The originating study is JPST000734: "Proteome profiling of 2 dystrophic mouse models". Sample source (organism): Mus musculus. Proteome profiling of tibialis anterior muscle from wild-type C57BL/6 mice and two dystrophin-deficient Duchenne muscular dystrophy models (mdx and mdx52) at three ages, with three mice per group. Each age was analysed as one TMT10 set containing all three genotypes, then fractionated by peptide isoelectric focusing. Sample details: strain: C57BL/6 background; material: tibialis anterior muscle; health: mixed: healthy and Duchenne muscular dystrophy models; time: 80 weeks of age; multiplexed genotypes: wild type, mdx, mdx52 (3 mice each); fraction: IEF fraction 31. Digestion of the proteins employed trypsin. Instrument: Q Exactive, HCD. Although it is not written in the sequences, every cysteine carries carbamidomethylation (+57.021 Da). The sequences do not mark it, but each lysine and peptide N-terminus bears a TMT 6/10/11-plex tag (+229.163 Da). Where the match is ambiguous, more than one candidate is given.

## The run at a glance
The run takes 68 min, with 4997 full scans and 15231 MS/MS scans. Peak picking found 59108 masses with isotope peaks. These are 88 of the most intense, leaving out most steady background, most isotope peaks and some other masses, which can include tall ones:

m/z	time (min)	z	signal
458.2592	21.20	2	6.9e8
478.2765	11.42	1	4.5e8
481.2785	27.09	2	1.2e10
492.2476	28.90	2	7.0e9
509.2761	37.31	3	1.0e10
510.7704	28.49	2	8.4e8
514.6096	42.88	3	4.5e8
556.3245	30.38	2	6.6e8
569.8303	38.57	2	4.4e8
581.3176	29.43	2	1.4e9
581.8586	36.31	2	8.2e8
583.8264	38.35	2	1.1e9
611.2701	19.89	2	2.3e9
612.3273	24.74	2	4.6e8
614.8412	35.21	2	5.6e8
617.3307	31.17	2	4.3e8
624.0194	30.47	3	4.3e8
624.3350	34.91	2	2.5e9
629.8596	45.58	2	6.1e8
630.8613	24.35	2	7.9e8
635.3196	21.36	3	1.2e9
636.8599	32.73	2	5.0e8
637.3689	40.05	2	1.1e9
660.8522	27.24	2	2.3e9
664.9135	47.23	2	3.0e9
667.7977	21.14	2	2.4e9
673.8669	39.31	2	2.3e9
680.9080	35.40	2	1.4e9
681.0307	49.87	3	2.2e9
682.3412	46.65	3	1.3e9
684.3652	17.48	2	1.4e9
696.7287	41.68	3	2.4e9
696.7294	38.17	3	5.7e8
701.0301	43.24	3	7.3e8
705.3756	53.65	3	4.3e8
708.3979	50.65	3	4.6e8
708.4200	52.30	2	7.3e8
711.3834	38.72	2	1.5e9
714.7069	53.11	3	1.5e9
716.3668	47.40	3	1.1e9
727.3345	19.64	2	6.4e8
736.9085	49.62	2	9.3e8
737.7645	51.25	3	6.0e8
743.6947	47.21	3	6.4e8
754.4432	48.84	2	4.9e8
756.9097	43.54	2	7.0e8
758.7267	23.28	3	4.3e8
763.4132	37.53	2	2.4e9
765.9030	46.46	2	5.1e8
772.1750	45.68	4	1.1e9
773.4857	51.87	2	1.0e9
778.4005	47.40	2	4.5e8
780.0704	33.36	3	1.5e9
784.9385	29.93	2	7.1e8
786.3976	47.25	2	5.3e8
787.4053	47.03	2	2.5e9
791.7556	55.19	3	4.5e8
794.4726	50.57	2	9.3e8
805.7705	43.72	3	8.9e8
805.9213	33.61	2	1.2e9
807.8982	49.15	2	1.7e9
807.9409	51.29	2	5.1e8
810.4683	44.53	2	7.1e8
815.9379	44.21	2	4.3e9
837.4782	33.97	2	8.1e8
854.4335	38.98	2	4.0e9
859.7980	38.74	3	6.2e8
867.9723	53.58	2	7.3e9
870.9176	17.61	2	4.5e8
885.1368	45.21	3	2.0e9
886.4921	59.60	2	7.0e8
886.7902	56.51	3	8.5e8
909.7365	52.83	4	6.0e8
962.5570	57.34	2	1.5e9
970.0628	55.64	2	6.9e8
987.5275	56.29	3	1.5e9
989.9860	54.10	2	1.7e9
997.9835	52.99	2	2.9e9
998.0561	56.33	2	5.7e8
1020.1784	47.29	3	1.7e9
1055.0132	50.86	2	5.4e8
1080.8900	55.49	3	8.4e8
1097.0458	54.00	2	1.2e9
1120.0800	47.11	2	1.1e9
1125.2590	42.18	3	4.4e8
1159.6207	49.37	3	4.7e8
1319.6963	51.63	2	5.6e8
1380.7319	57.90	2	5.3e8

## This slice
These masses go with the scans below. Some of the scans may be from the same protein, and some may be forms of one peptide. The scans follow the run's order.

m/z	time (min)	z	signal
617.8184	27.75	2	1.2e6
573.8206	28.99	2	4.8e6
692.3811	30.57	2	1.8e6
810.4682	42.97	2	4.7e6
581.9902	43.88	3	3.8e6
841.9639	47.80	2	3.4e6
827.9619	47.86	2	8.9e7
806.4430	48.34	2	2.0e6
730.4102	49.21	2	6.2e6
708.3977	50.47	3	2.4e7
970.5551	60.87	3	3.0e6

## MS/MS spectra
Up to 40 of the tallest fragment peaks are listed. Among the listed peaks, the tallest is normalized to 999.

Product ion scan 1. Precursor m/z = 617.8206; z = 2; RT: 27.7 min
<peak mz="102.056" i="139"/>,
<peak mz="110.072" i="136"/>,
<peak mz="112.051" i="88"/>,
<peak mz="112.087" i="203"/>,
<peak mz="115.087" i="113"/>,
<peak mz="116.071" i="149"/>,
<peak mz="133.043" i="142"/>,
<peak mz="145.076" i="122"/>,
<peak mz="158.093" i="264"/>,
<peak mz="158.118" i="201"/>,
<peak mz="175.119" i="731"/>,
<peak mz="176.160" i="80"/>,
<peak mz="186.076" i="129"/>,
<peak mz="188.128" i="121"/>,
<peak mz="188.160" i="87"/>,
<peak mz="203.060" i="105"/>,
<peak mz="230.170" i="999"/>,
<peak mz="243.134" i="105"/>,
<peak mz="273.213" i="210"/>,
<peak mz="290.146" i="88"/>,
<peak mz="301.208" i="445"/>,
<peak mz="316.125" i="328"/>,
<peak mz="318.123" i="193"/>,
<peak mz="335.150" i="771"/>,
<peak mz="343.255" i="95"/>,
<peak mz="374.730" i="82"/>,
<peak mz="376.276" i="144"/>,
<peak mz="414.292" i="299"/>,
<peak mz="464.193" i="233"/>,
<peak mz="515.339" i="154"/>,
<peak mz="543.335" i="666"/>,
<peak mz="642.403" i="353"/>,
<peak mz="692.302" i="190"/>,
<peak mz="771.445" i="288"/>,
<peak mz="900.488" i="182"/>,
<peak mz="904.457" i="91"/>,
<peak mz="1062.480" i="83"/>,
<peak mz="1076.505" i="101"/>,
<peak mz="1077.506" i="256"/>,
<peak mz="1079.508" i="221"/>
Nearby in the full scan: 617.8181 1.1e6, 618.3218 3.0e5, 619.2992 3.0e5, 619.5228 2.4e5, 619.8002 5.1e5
Assignments: 175.119 = y1 +R, 335.150 = y2 +C, 464.193 = y3 +E, 692.302 = y5 +VE, 301.208 = b1 +A, 414.292 = b2 +L, 543.335 = b3 +E, 642.403 = b4 +V, 771.445 = b5 +E, 900.488 = b6 +E, 158.093 = y1-NH3, 318.123 = y2-NH3, 273.213 = a1, 515.339 = a3, 243.134 = internal LE, 102.056 = imm. E, 112.087 = imm. R-NH3, 133.043 = imm. C(cam), 230.170 = whole tag
Call: ALEVEECR
Est. probability: 0.99
Protein: Basement membrane-specific heparan sulfate proteoglycan core protein (Hspg2, Q05793)

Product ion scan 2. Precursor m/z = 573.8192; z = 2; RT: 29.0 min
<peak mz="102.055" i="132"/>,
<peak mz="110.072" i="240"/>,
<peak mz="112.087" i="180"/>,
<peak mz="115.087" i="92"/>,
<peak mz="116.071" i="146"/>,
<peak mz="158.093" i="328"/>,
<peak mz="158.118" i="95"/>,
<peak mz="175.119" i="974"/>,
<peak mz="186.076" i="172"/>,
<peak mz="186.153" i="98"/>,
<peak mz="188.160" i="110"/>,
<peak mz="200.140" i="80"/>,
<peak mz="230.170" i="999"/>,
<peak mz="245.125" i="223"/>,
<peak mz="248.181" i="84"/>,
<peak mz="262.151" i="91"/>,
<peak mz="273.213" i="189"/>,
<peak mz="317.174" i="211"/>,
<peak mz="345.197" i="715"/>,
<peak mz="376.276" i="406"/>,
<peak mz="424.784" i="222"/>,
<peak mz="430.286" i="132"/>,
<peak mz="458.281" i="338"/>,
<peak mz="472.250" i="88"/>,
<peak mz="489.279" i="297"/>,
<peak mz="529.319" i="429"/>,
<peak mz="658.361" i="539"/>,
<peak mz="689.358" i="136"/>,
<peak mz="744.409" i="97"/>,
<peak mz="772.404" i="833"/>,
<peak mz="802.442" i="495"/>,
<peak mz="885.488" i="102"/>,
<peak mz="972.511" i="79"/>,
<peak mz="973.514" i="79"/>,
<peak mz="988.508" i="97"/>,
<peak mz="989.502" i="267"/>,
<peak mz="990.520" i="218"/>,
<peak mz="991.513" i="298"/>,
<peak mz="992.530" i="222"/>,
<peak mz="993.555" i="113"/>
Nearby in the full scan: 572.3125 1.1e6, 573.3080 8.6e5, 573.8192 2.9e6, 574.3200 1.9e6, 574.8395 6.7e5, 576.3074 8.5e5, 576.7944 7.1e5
Assignments: 175.119 = y1 +R, 262.151 = y2 +S, 489.279 = y4 +NI, 689.358 = y6 +AE, 802.442 = y7 +L, 345.197 = b1 +N[Deamidated], 458.281 = b2 +L, 529.319 = b3 +A, 658.361 = b4 +E, 772.404 = b5 +N, 885.488 = b6 +I, 972.511 = b7 +S, 158.093 = y1-NH3, 245.125 = y2-NH3, 472.250 = y4-NH3, 430.286 = a2, 744.409 = a5, 102.055 = imm. E, 112.087 = imm. R-NH3, 230.170 = whole tag, 973.514 = b7 iso1
Call: N[Deamidated]LAENISR
Est. probability: 0.99
Protein: Glycogen phosphorylase, muscle form (Pygm, Q9WUB3) (or a close relative)

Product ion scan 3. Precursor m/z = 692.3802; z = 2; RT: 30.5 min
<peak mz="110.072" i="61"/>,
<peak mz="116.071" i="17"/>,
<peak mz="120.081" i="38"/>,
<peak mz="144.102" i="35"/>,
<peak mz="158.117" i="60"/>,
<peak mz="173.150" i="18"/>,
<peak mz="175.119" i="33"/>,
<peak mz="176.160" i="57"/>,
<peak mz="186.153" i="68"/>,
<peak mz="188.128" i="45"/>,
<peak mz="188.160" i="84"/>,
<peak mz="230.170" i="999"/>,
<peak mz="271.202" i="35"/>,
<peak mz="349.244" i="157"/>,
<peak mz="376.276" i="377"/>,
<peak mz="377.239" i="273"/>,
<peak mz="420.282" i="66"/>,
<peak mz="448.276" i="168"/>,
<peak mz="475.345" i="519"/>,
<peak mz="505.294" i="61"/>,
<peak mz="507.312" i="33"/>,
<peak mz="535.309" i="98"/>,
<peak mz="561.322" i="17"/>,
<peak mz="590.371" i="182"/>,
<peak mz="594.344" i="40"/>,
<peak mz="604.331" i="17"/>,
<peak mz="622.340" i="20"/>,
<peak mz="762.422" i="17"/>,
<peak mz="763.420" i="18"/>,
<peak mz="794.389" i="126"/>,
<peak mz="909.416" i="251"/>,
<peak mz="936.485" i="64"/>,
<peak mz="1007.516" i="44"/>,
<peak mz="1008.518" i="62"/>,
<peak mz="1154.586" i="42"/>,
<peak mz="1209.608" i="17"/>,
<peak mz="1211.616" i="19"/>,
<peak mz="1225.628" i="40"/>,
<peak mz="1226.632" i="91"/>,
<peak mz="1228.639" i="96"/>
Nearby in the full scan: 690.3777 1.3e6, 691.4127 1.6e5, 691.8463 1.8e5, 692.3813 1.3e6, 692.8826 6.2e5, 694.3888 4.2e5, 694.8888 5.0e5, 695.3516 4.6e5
Assignments: 376.276 = y1 +K, 475.345 = y2 +V, 590.371 = y3 +D, 762.422 = y5 +GD, 936.485 = y7 +SS, 1007.516 = y8 +A, 377.239 = b1 +F, 448.276 = b2 +A, 535.309 = b3 +S, 622.340 = b4 +S, 794.389 = b6 +GD, 909.416 = b7 +D, 604.331 = b4-H2O, 349.244 = a1, 420.282 = a2, 507.312 = a3, 594.344 = a4, 120.081 = imm. F, 230.170 = whole tag
Call: FASSGDDVK
Est. probability: 0.99
Protein: Protein NEDD1 (Nedd1, P33215)

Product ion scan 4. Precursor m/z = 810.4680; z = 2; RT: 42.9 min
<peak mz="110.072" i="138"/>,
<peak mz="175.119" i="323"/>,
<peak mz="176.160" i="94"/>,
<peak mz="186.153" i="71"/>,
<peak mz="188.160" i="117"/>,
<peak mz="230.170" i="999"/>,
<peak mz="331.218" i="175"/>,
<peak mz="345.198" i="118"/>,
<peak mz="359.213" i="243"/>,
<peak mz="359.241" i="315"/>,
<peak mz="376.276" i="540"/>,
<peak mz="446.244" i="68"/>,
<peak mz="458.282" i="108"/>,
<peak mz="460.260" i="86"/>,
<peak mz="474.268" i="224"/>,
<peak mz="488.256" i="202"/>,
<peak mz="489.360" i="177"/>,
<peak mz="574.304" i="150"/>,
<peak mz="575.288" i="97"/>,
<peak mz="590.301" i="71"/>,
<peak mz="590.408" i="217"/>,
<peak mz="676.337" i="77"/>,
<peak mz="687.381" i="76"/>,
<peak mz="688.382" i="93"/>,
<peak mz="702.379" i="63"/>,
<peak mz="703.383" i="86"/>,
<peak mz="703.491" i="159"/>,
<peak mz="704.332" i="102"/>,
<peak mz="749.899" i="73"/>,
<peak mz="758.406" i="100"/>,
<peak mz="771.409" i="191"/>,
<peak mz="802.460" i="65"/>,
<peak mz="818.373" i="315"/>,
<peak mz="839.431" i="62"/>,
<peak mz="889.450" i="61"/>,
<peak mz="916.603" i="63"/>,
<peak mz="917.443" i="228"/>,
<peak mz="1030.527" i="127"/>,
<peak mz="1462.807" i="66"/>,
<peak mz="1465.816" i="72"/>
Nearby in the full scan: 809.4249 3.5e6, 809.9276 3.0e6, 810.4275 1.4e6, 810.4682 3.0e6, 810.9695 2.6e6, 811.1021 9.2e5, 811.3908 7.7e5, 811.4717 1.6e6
Assignments: 376.276 = y1 +K, 489.360 = y2 +L, 590.408 = y3 +T, 703.491 = y4 +L, 916.603 = y6 +NV, 359.213 = b1 +E, 488.256 = b2 +E, 575.288 = b3 +S, 704.332 = b4 +E, 818.373 = b5 +N, 917.443 = b6 +V, 1030.527 = b7 +L, 331.218 = a1, 460.260 = a2, 676.337 = a4, 889.450 = a6, 230.170 = whole tag
Call: EESENVLTLK
Est. probability: 0.99
Protein: Serine/threonine-protein phosphatase 2B catalytic subunit gamma isoform (Ppp3cc, P48455)

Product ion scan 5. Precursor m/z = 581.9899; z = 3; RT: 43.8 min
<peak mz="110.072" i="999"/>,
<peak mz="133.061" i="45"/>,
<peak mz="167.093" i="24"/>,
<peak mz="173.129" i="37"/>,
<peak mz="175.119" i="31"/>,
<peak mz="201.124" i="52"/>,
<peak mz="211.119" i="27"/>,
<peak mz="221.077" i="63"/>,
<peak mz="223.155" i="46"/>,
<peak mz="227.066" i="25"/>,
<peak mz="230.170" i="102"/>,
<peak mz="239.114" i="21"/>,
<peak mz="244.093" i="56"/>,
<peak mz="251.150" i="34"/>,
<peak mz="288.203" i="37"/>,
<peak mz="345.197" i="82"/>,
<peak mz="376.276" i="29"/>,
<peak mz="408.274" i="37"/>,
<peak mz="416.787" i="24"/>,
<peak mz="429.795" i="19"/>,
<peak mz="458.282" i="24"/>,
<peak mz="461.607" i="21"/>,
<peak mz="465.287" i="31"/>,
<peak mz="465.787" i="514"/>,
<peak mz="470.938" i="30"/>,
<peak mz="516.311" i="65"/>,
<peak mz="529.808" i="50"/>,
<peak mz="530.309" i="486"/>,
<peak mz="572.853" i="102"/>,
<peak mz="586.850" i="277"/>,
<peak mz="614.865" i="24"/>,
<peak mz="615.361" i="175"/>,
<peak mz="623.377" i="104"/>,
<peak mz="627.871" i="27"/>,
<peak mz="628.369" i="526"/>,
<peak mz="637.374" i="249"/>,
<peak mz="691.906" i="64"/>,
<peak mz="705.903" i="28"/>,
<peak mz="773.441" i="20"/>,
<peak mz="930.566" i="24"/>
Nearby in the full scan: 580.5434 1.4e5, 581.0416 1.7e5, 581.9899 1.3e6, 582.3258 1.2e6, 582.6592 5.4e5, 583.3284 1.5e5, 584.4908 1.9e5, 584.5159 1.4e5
Assignments: 221.077 = y2 +SD, 345.197 = b1 +D, 458.282 = b2 +I, 408.274 = b3++ +K, 930.566 = b4 +D, 465.787 = b4++, 530.309 = b5++ +E, 586.850 = b6++ +I, 637.374 = b7++ +T, 705.903 = b8++ +H, 628.369 = b7-H2O++, 173.129 = internal IS-CO, 201.124 = internal IS, 211.119 = internal TH-CO, 223.155 = internal HI-CO, 239.114 = internal TH, 251.150 = internal HI, 110.072 = imm. H, 230.170 = whole tag
Call: DIKDEITHISD
Est. probability: 0.99
Protein: Isoform 2 of Inhibitor of nuclear factor kappa-B kinase-interacting protein (Ikbip, Q9DBZ1-2)

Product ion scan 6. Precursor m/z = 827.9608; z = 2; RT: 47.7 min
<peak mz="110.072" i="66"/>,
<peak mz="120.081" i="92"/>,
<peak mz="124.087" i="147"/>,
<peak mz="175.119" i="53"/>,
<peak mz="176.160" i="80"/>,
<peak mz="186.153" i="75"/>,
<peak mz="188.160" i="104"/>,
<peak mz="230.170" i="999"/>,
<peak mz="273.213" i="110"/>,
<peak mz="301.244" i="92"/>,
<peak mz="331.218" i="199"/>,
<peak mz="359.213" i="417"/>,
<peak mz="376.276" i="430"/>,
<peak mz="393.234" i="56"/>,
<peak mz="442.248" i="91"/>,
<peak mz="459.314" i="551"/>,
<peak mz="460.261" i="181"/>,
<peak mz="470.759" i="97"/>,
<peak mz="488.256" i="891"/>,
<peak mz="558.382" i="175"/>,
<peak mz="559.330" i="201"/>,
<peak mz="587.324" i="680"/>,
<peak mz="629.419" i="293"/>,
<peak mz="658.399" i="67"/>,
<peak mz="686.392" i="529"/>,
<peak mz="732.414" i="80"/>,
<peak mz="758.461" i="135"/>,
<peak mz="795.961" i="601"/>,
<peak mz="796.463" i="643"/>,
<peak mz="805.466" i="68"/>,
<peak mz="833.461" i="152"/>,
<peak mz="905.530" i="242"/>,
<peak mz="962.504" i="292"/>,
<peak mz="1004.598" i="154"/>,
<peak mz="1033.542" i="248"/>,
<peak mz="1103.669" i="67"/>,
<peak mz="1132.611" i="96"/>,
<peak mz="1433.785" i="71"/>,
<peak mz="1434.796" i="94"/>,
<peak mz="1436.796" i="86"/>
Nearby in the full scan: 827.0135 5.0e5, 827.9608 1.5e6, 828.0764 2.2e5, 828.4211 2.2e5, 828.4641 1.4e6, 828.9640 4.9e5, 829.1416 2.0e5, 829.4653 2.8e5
Assignments: 376.276 = y1 +K, 359.213 = b1 +E, 488.256 = b2 +E, 587.324 = b3 +V, 686.392 = b4 +V, 833.461 = b5 +F, 962.504 = b6 +E, 1033.542 = b7 +A, 1132.611 = b8 +V, 459.314 = y2-CH4SO, 558.382 = y3-CH4SO, 629.419 = y4-CH4SO, 758.461 = y5-CH4SO, 905.530 = y6-CH4SO, 1004.598 = y7-CH4SO, 1103.669 = y8-CH4SO, 331.218 = a1, 460.261 = a2, 559.330 = a3, 658.399 = a4, 805.466 = a5, 795.961 = p-CH4SO++, 120.081 = imm. F, 230.170 = whole tag, 796.463 = p-CH4SO++ iso1
Call: EEVVFEAVM[Oxidation]K
Est. probability: 0.99
Protein: Kelch-like protein 41 (Klhl41, A2AUC9)

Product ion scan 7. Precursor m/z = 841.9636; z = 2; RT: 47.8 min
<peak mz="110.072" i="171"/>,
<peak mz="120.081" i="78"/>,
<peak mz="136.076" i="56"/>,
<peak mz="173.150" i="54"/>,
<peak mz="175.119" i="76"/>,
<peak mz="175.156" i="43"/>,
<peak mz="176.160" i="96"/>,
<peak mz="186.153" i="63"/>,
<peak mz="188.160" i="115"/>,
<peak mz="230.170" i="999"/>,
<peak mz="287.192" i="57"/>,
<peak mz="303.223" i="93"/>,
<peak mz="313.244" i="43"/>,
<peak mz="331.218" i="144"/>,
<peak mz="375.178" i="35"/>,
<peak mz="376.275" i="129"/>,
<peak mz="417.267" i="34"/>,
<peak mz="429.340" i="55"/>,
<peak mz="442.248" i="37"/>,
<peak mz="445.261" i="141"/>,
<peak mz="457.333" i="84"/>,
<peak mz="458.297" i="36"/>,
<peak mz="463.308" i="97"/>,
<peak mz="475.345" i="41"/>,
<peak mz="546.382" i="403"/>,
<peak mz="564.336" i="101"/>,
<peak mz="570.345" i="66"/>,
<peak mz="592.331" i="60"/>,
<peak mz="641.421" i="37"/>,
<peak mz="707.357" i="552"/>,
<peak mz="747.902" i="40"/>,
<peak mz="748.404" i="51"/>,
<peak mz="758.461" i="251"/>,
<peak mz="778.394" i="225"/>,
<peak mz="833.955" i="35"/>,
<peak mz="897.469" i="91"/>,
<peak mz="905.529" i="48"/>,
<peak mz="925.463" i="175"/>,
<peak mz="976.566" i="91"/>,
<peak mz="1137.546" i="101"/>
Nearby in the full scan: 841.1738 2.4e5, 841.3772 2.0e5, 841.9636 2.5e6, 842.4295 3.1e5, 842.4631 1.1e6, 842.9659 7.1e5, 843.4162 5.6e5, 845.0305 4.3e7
Assignments: 546.382 = y3 +KVA, 758.461 = y5 +PD, 905.529 = y6 +F, 976.566 = y7 +A, 331.218 = b1 +T, 445.261 = b2 +N, 592.331 = b3 +F, 707.357 = b4 +D, 778.394 = b5 +A, 925.463 = b6 +F, 1137.546 = b8 +PD, 747.902 = b9++ +K, 303.223 = a1, 417.267 = a2, 564.336 = a3, 897.469 = a6, 429.340 = internal KV-CO, 457.333 = internal KV, 570.345 = internal PDK, 120.081 = imm. F, 230.170 = whole tag, 748.404 = b9++ iso1
Call: TNFDAFPDKVA
Est. probability: 0.99
Protein: Glycogen phosphorylase, muscle form (Pygm, Q9WUB3)

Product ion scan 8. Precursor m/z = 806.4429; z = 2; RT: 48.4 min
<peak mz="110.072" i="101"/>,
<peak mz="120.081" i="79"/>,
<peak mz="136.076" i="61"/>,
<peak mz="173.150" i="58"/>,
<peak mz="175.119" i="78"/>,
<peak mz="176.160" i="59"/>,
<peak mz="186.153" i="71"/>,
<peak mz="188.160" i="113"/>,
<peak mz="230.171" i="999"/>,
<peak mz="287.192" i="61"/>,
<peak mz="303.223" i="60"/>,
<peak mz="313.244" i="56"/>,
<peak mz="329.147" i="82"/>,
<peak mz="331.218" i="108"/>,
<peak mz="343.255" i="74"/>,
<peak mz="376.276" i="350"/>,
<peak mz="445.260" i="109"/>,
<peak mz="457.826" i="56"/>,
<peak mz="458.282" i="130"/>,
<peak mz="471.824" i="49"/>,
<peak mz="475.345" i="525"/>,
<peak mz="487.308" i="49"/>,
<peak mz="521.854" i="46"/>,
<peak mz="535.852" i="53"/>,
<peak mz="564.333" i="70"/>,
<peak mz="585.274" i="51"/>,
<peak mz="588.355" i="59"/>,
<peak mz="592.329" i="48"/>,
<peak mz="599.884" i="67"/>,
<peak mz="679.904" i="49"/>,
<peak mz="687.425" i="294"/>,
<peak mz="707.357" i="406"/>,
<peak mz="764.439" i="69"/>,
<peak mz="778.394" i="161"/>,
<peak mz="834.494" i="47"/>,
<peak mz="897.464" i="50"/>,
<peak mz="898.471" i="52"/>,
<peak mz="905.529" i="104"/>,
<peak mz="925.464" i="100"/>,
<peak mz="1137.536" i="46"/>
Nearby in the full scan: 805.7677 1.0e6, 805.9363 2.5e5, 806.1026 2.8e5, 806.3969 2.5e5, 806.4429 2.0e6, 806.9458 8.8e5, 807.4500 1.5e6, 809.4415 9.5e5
Relative to scan 7, this peptide measures about 71.04 Da lighter. The peaks in common include scan 7's b1, b2, b3, b4, b5, b6 and b8. Moved by the same mass: scan 7's y3 to 475.345 (y2 here), y5 to 687.425 (y4 here), y6 to 834.494 (y5 here), y7 to 905.529 (y6 here).
Assignments: 475.345 = y2 +KV, 687.425 = y4 +PD, 834.494 = y5 +F, 905.529 = y6 +A, 331.218 = b1 +T, 445.260 = b2 +N, 592.329 = b3 +F, 707.357 = b4 +D, 778.394 = b5 +A, 925.464 = b6 +F, 1137.536 = b8 +PD, 303.223 = a1, 564.333 = a3, 897.464 = a6, 120.081 = imm. F, 230.171 = whole tag, 898.471 = a6 iso1
Call: TNFDAFPDKV
Est. probability: 0.99
Protein: Glycogen phosphorylase, muscle form (Pygm, Q9WUB3)

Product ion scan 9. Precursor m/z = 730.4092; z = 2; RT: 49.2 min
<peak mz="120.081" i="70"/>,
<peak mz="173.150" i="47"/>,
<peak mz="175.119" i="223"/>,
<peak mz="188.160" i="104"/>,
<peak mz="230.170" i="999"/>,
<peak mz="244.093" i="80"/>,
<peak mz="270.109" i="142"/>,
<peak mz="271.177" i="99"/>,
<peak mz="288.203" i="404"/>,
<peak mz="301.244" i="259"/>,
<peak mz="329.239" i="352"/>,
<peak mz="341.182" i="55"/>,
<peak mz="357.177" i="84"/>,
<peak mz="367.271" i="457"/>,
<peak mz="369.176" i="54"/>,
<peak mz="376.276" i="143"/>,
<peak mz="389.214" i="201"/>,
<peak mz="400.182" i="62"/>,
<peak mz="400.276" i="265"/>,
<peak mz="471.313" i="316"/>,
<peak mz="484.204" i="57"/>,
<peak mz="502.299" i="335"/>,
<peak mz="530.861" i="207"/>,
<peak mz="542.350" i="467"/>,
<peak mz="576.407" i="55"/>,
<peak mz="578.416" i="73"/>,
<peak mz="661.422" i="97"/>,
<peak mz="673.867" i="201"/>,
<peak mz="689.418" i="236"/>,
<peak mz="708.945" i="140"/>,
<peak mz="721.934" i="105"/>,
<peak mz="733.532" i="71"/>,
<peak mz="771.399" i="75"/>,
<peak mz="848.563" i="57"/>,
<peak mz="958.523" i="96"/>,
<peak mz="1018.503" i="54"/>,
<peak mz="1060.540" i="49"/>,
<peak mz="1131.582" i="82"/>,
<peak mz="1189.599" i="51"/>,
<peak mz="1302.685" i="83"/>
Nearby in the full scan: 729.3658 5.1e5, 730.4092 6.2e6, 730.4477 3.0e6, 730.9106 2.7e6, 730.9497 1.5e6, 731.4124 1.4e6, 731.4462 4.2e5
Assignments: 288.203 = y2 +RL, 502.299 = y4 +VD, 771.399 = y7 +PGD, 1060.540 = y10 +AAF, 1131.582 = y11 +A, 329.239 = b1 +V, 400.276 = b2 +A, 471.313 = b3 +A, 542.350 = b4 +A, 689.418 = b5 +F, 958.523 = b8 +PGD, 271.177 = y2-NH3, 301.244 = a1, 661.422 = a5, 270.109 = internal PGD, 369.176 = internal PGDV, 484.204 = internal PGDVD, 120.081 = imm. F, 230.170 = whole tag
Call: VAAAFPGDVDRL
Est. probability: 0.99
Protein: Glycogen phosphorylase, muscle form (Pygm, Q9WUB3)

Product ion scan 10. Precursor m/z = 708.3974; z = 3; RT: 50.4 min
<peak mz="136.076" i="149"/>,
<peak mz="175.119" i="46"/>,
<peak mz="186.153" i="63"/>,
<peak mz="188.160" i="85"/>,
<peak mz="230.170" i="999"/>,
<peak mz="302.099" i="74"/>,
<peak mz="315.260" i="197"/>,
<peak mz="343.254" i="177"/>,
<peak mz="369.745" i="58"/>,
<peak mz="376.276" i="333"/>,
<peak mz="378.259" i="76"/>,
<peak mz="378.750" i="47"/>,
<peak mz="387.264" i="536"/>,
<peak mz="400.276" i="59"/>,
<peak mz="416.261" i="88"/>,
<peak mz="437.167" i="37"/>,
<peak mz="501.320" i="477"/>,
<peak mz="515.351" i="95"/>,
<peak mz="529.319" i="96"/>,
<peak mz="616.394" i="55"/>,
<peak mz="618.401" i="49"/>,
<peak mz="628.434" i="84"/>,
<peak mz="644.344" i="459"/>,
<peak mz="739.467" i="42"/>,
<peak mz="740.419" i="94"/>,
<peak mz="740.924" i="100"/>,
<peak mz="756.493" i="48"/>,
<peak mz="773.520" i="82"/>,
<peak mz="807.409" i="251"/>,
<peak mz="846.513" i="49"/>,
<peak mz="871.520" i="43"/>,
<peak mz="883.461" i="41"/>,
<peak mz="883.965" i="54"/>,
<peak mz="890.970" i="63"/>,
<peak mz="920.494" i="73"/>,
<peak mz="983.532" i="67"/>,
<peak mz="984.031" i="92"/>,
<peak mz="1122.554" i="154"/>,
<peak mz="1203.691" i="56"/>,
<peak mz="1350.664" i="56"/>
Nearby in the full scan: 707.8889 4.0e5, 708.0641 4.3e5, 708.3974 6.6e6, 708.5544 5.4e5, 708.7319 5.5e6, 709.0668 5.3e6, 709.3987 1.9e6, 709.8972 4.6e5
Assignments: 376.276 = y1 +K, 773.520 = y4 +QLR, 387.264 = y4++, 501.320 = y6++ +LD, 1203.691 = y8 +SD, 740.419 = y10++ +YI, 890.970 = y13++ +GED, 343.254 = b1 +I, 400.276 = b2 +G, 529.319 = b3 +E, 644.344 = b4 +D, 807.409 = b5 +Y, 920.494 = b6 +I, 1122.554 = b8 +SD, 1350.664 = b10 +LD, 515.351 = y2-NH3, 628.434 = y3-NH3, 756.493 = y4-NH3, 378.750 = y4-NH3++, 871.520 = y5-NH3, 315.260 = a1, 302.099 = internal GED, 136.076 = imm. Y, 230.170 = whole tag, 740.924 = y10++ iso1
Call: IGEDYISDLDQLRK
Est. probability: 0.99
Protein: Glycogen phosphorylase, muscle form (Pygm, Q9WUB3)

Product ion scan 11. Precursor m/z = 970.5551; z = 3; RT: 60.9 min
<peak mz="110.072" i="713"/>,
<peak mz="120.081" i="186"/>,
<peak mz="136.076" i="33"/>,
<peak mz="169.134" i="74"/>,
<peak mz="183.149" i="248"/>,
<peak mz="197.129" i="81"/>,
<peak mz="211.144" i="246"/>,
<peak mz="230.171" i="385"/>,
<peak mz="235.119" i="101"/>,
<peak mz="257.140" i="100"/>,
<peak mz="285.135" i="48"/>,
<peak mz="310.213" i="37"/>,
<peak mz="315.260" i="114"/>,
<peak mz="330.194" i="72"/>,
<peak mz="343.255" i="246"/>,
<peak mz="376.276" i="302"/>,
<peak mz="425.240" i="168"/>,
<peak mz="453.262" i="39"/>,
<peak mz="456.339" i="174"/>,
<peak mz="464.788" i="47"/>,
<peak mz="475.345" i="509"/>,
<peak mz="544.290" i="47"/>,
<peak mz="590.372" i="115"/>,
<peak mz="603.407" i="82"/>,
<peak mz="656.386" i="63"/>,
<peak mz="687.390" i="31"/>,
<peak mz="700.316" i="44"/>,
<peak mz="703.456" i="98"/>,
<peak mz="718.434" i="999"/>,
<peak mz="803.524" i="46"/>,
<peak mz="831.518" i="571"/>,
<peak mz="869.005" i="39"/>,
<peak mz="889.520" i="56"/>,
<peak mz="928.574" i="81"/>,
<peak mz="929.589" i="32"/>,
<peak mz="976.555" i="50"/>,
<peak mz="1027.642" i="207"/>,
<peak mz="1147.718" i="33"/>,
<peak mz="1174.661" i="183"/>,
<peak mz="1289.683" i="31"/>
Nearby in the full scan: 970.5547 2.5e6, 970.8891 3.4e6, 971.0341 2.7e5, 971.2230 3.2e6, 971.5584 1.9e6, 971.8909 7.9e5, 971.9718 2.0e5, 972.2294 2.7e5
Assignments: 376.276 = y1 +K, 475.345 = y2 +V, 590.372 = y3 +D, 703.456 = y4 +L, 889.520 = y6 +GE, 976.555 = y7 +S, 1174.661 = y9 +PT, 1289.683 = y10 +D, 343.255 = b1 +L, 456.339 = b2 +L, 603.407 = b3 +F, 718.434 = b4 +D, 831.518 = b5 +I, 928.574 = b6 +P, 1027.642 = b7 +V, 656.386 = b9++ +FH, 315.260 = a1, 803.524 = a5, 169.134 = internal PV-CO, 183.149 = internal IP-CO, 197.129 = internal PV, 211.144 = internal IP, 235.119 = internal HP, 257.140 = internal FH-CO, 285.135 = internal FH, 310.213 = internal IPV, 425.240 = internal DIPV, 110.072 = imm. H, 120.081 = imm. F, 230.171 = whole tag
Call: LLFDIPVFHPLVDPTSGELDVK
Est. probability: 0.99
Protein: AKT-interacting protein (Aktip, Q64362)

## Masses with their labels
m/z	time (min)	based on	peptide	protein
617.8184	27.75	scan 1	ALEVEECR	Hspg2
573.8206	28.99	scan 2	N[Deamidated]LAENISR	Pygm (or a close relative)
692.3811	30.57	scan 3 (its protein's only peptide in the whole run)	FASSGDDVK	Nedd1 (rests on one peptide)
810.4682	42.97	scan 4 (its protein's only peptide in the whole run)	EESENVLTLK	Ppp3cc (rests on one peptide)
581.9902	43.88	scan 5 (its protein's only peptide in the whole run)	DIKDEITHISD	Ikbip (rests on one peptide)
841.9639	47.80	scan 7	TNFDAFPDKVA	Pygm
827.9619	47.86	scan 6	EEVVFEAVM[Oxidation]K	Klhl41
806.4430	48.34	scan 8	TNFDAFPDKV	Pygm
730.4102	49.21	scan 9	VAAAFPGDVDRL	Pygm
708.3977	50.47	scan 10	IGEDYISDLDQLRK	Pygm
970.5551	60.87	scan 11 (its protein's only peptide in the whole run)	LLFDIPVFHPLVDPTSGELDVK	Aktip (rests on one peptide)

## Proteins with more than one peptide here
- Scans 2, 7, 8, 9 and 10: 5 peptides of Glycogen phosphorylase, muscle form (Pygm, Q9WUB3). These scans cover residues 271-278, 325-335, 415-426 and 508-521 of its 842 residues. 1 of the peptides could also come from a close relative.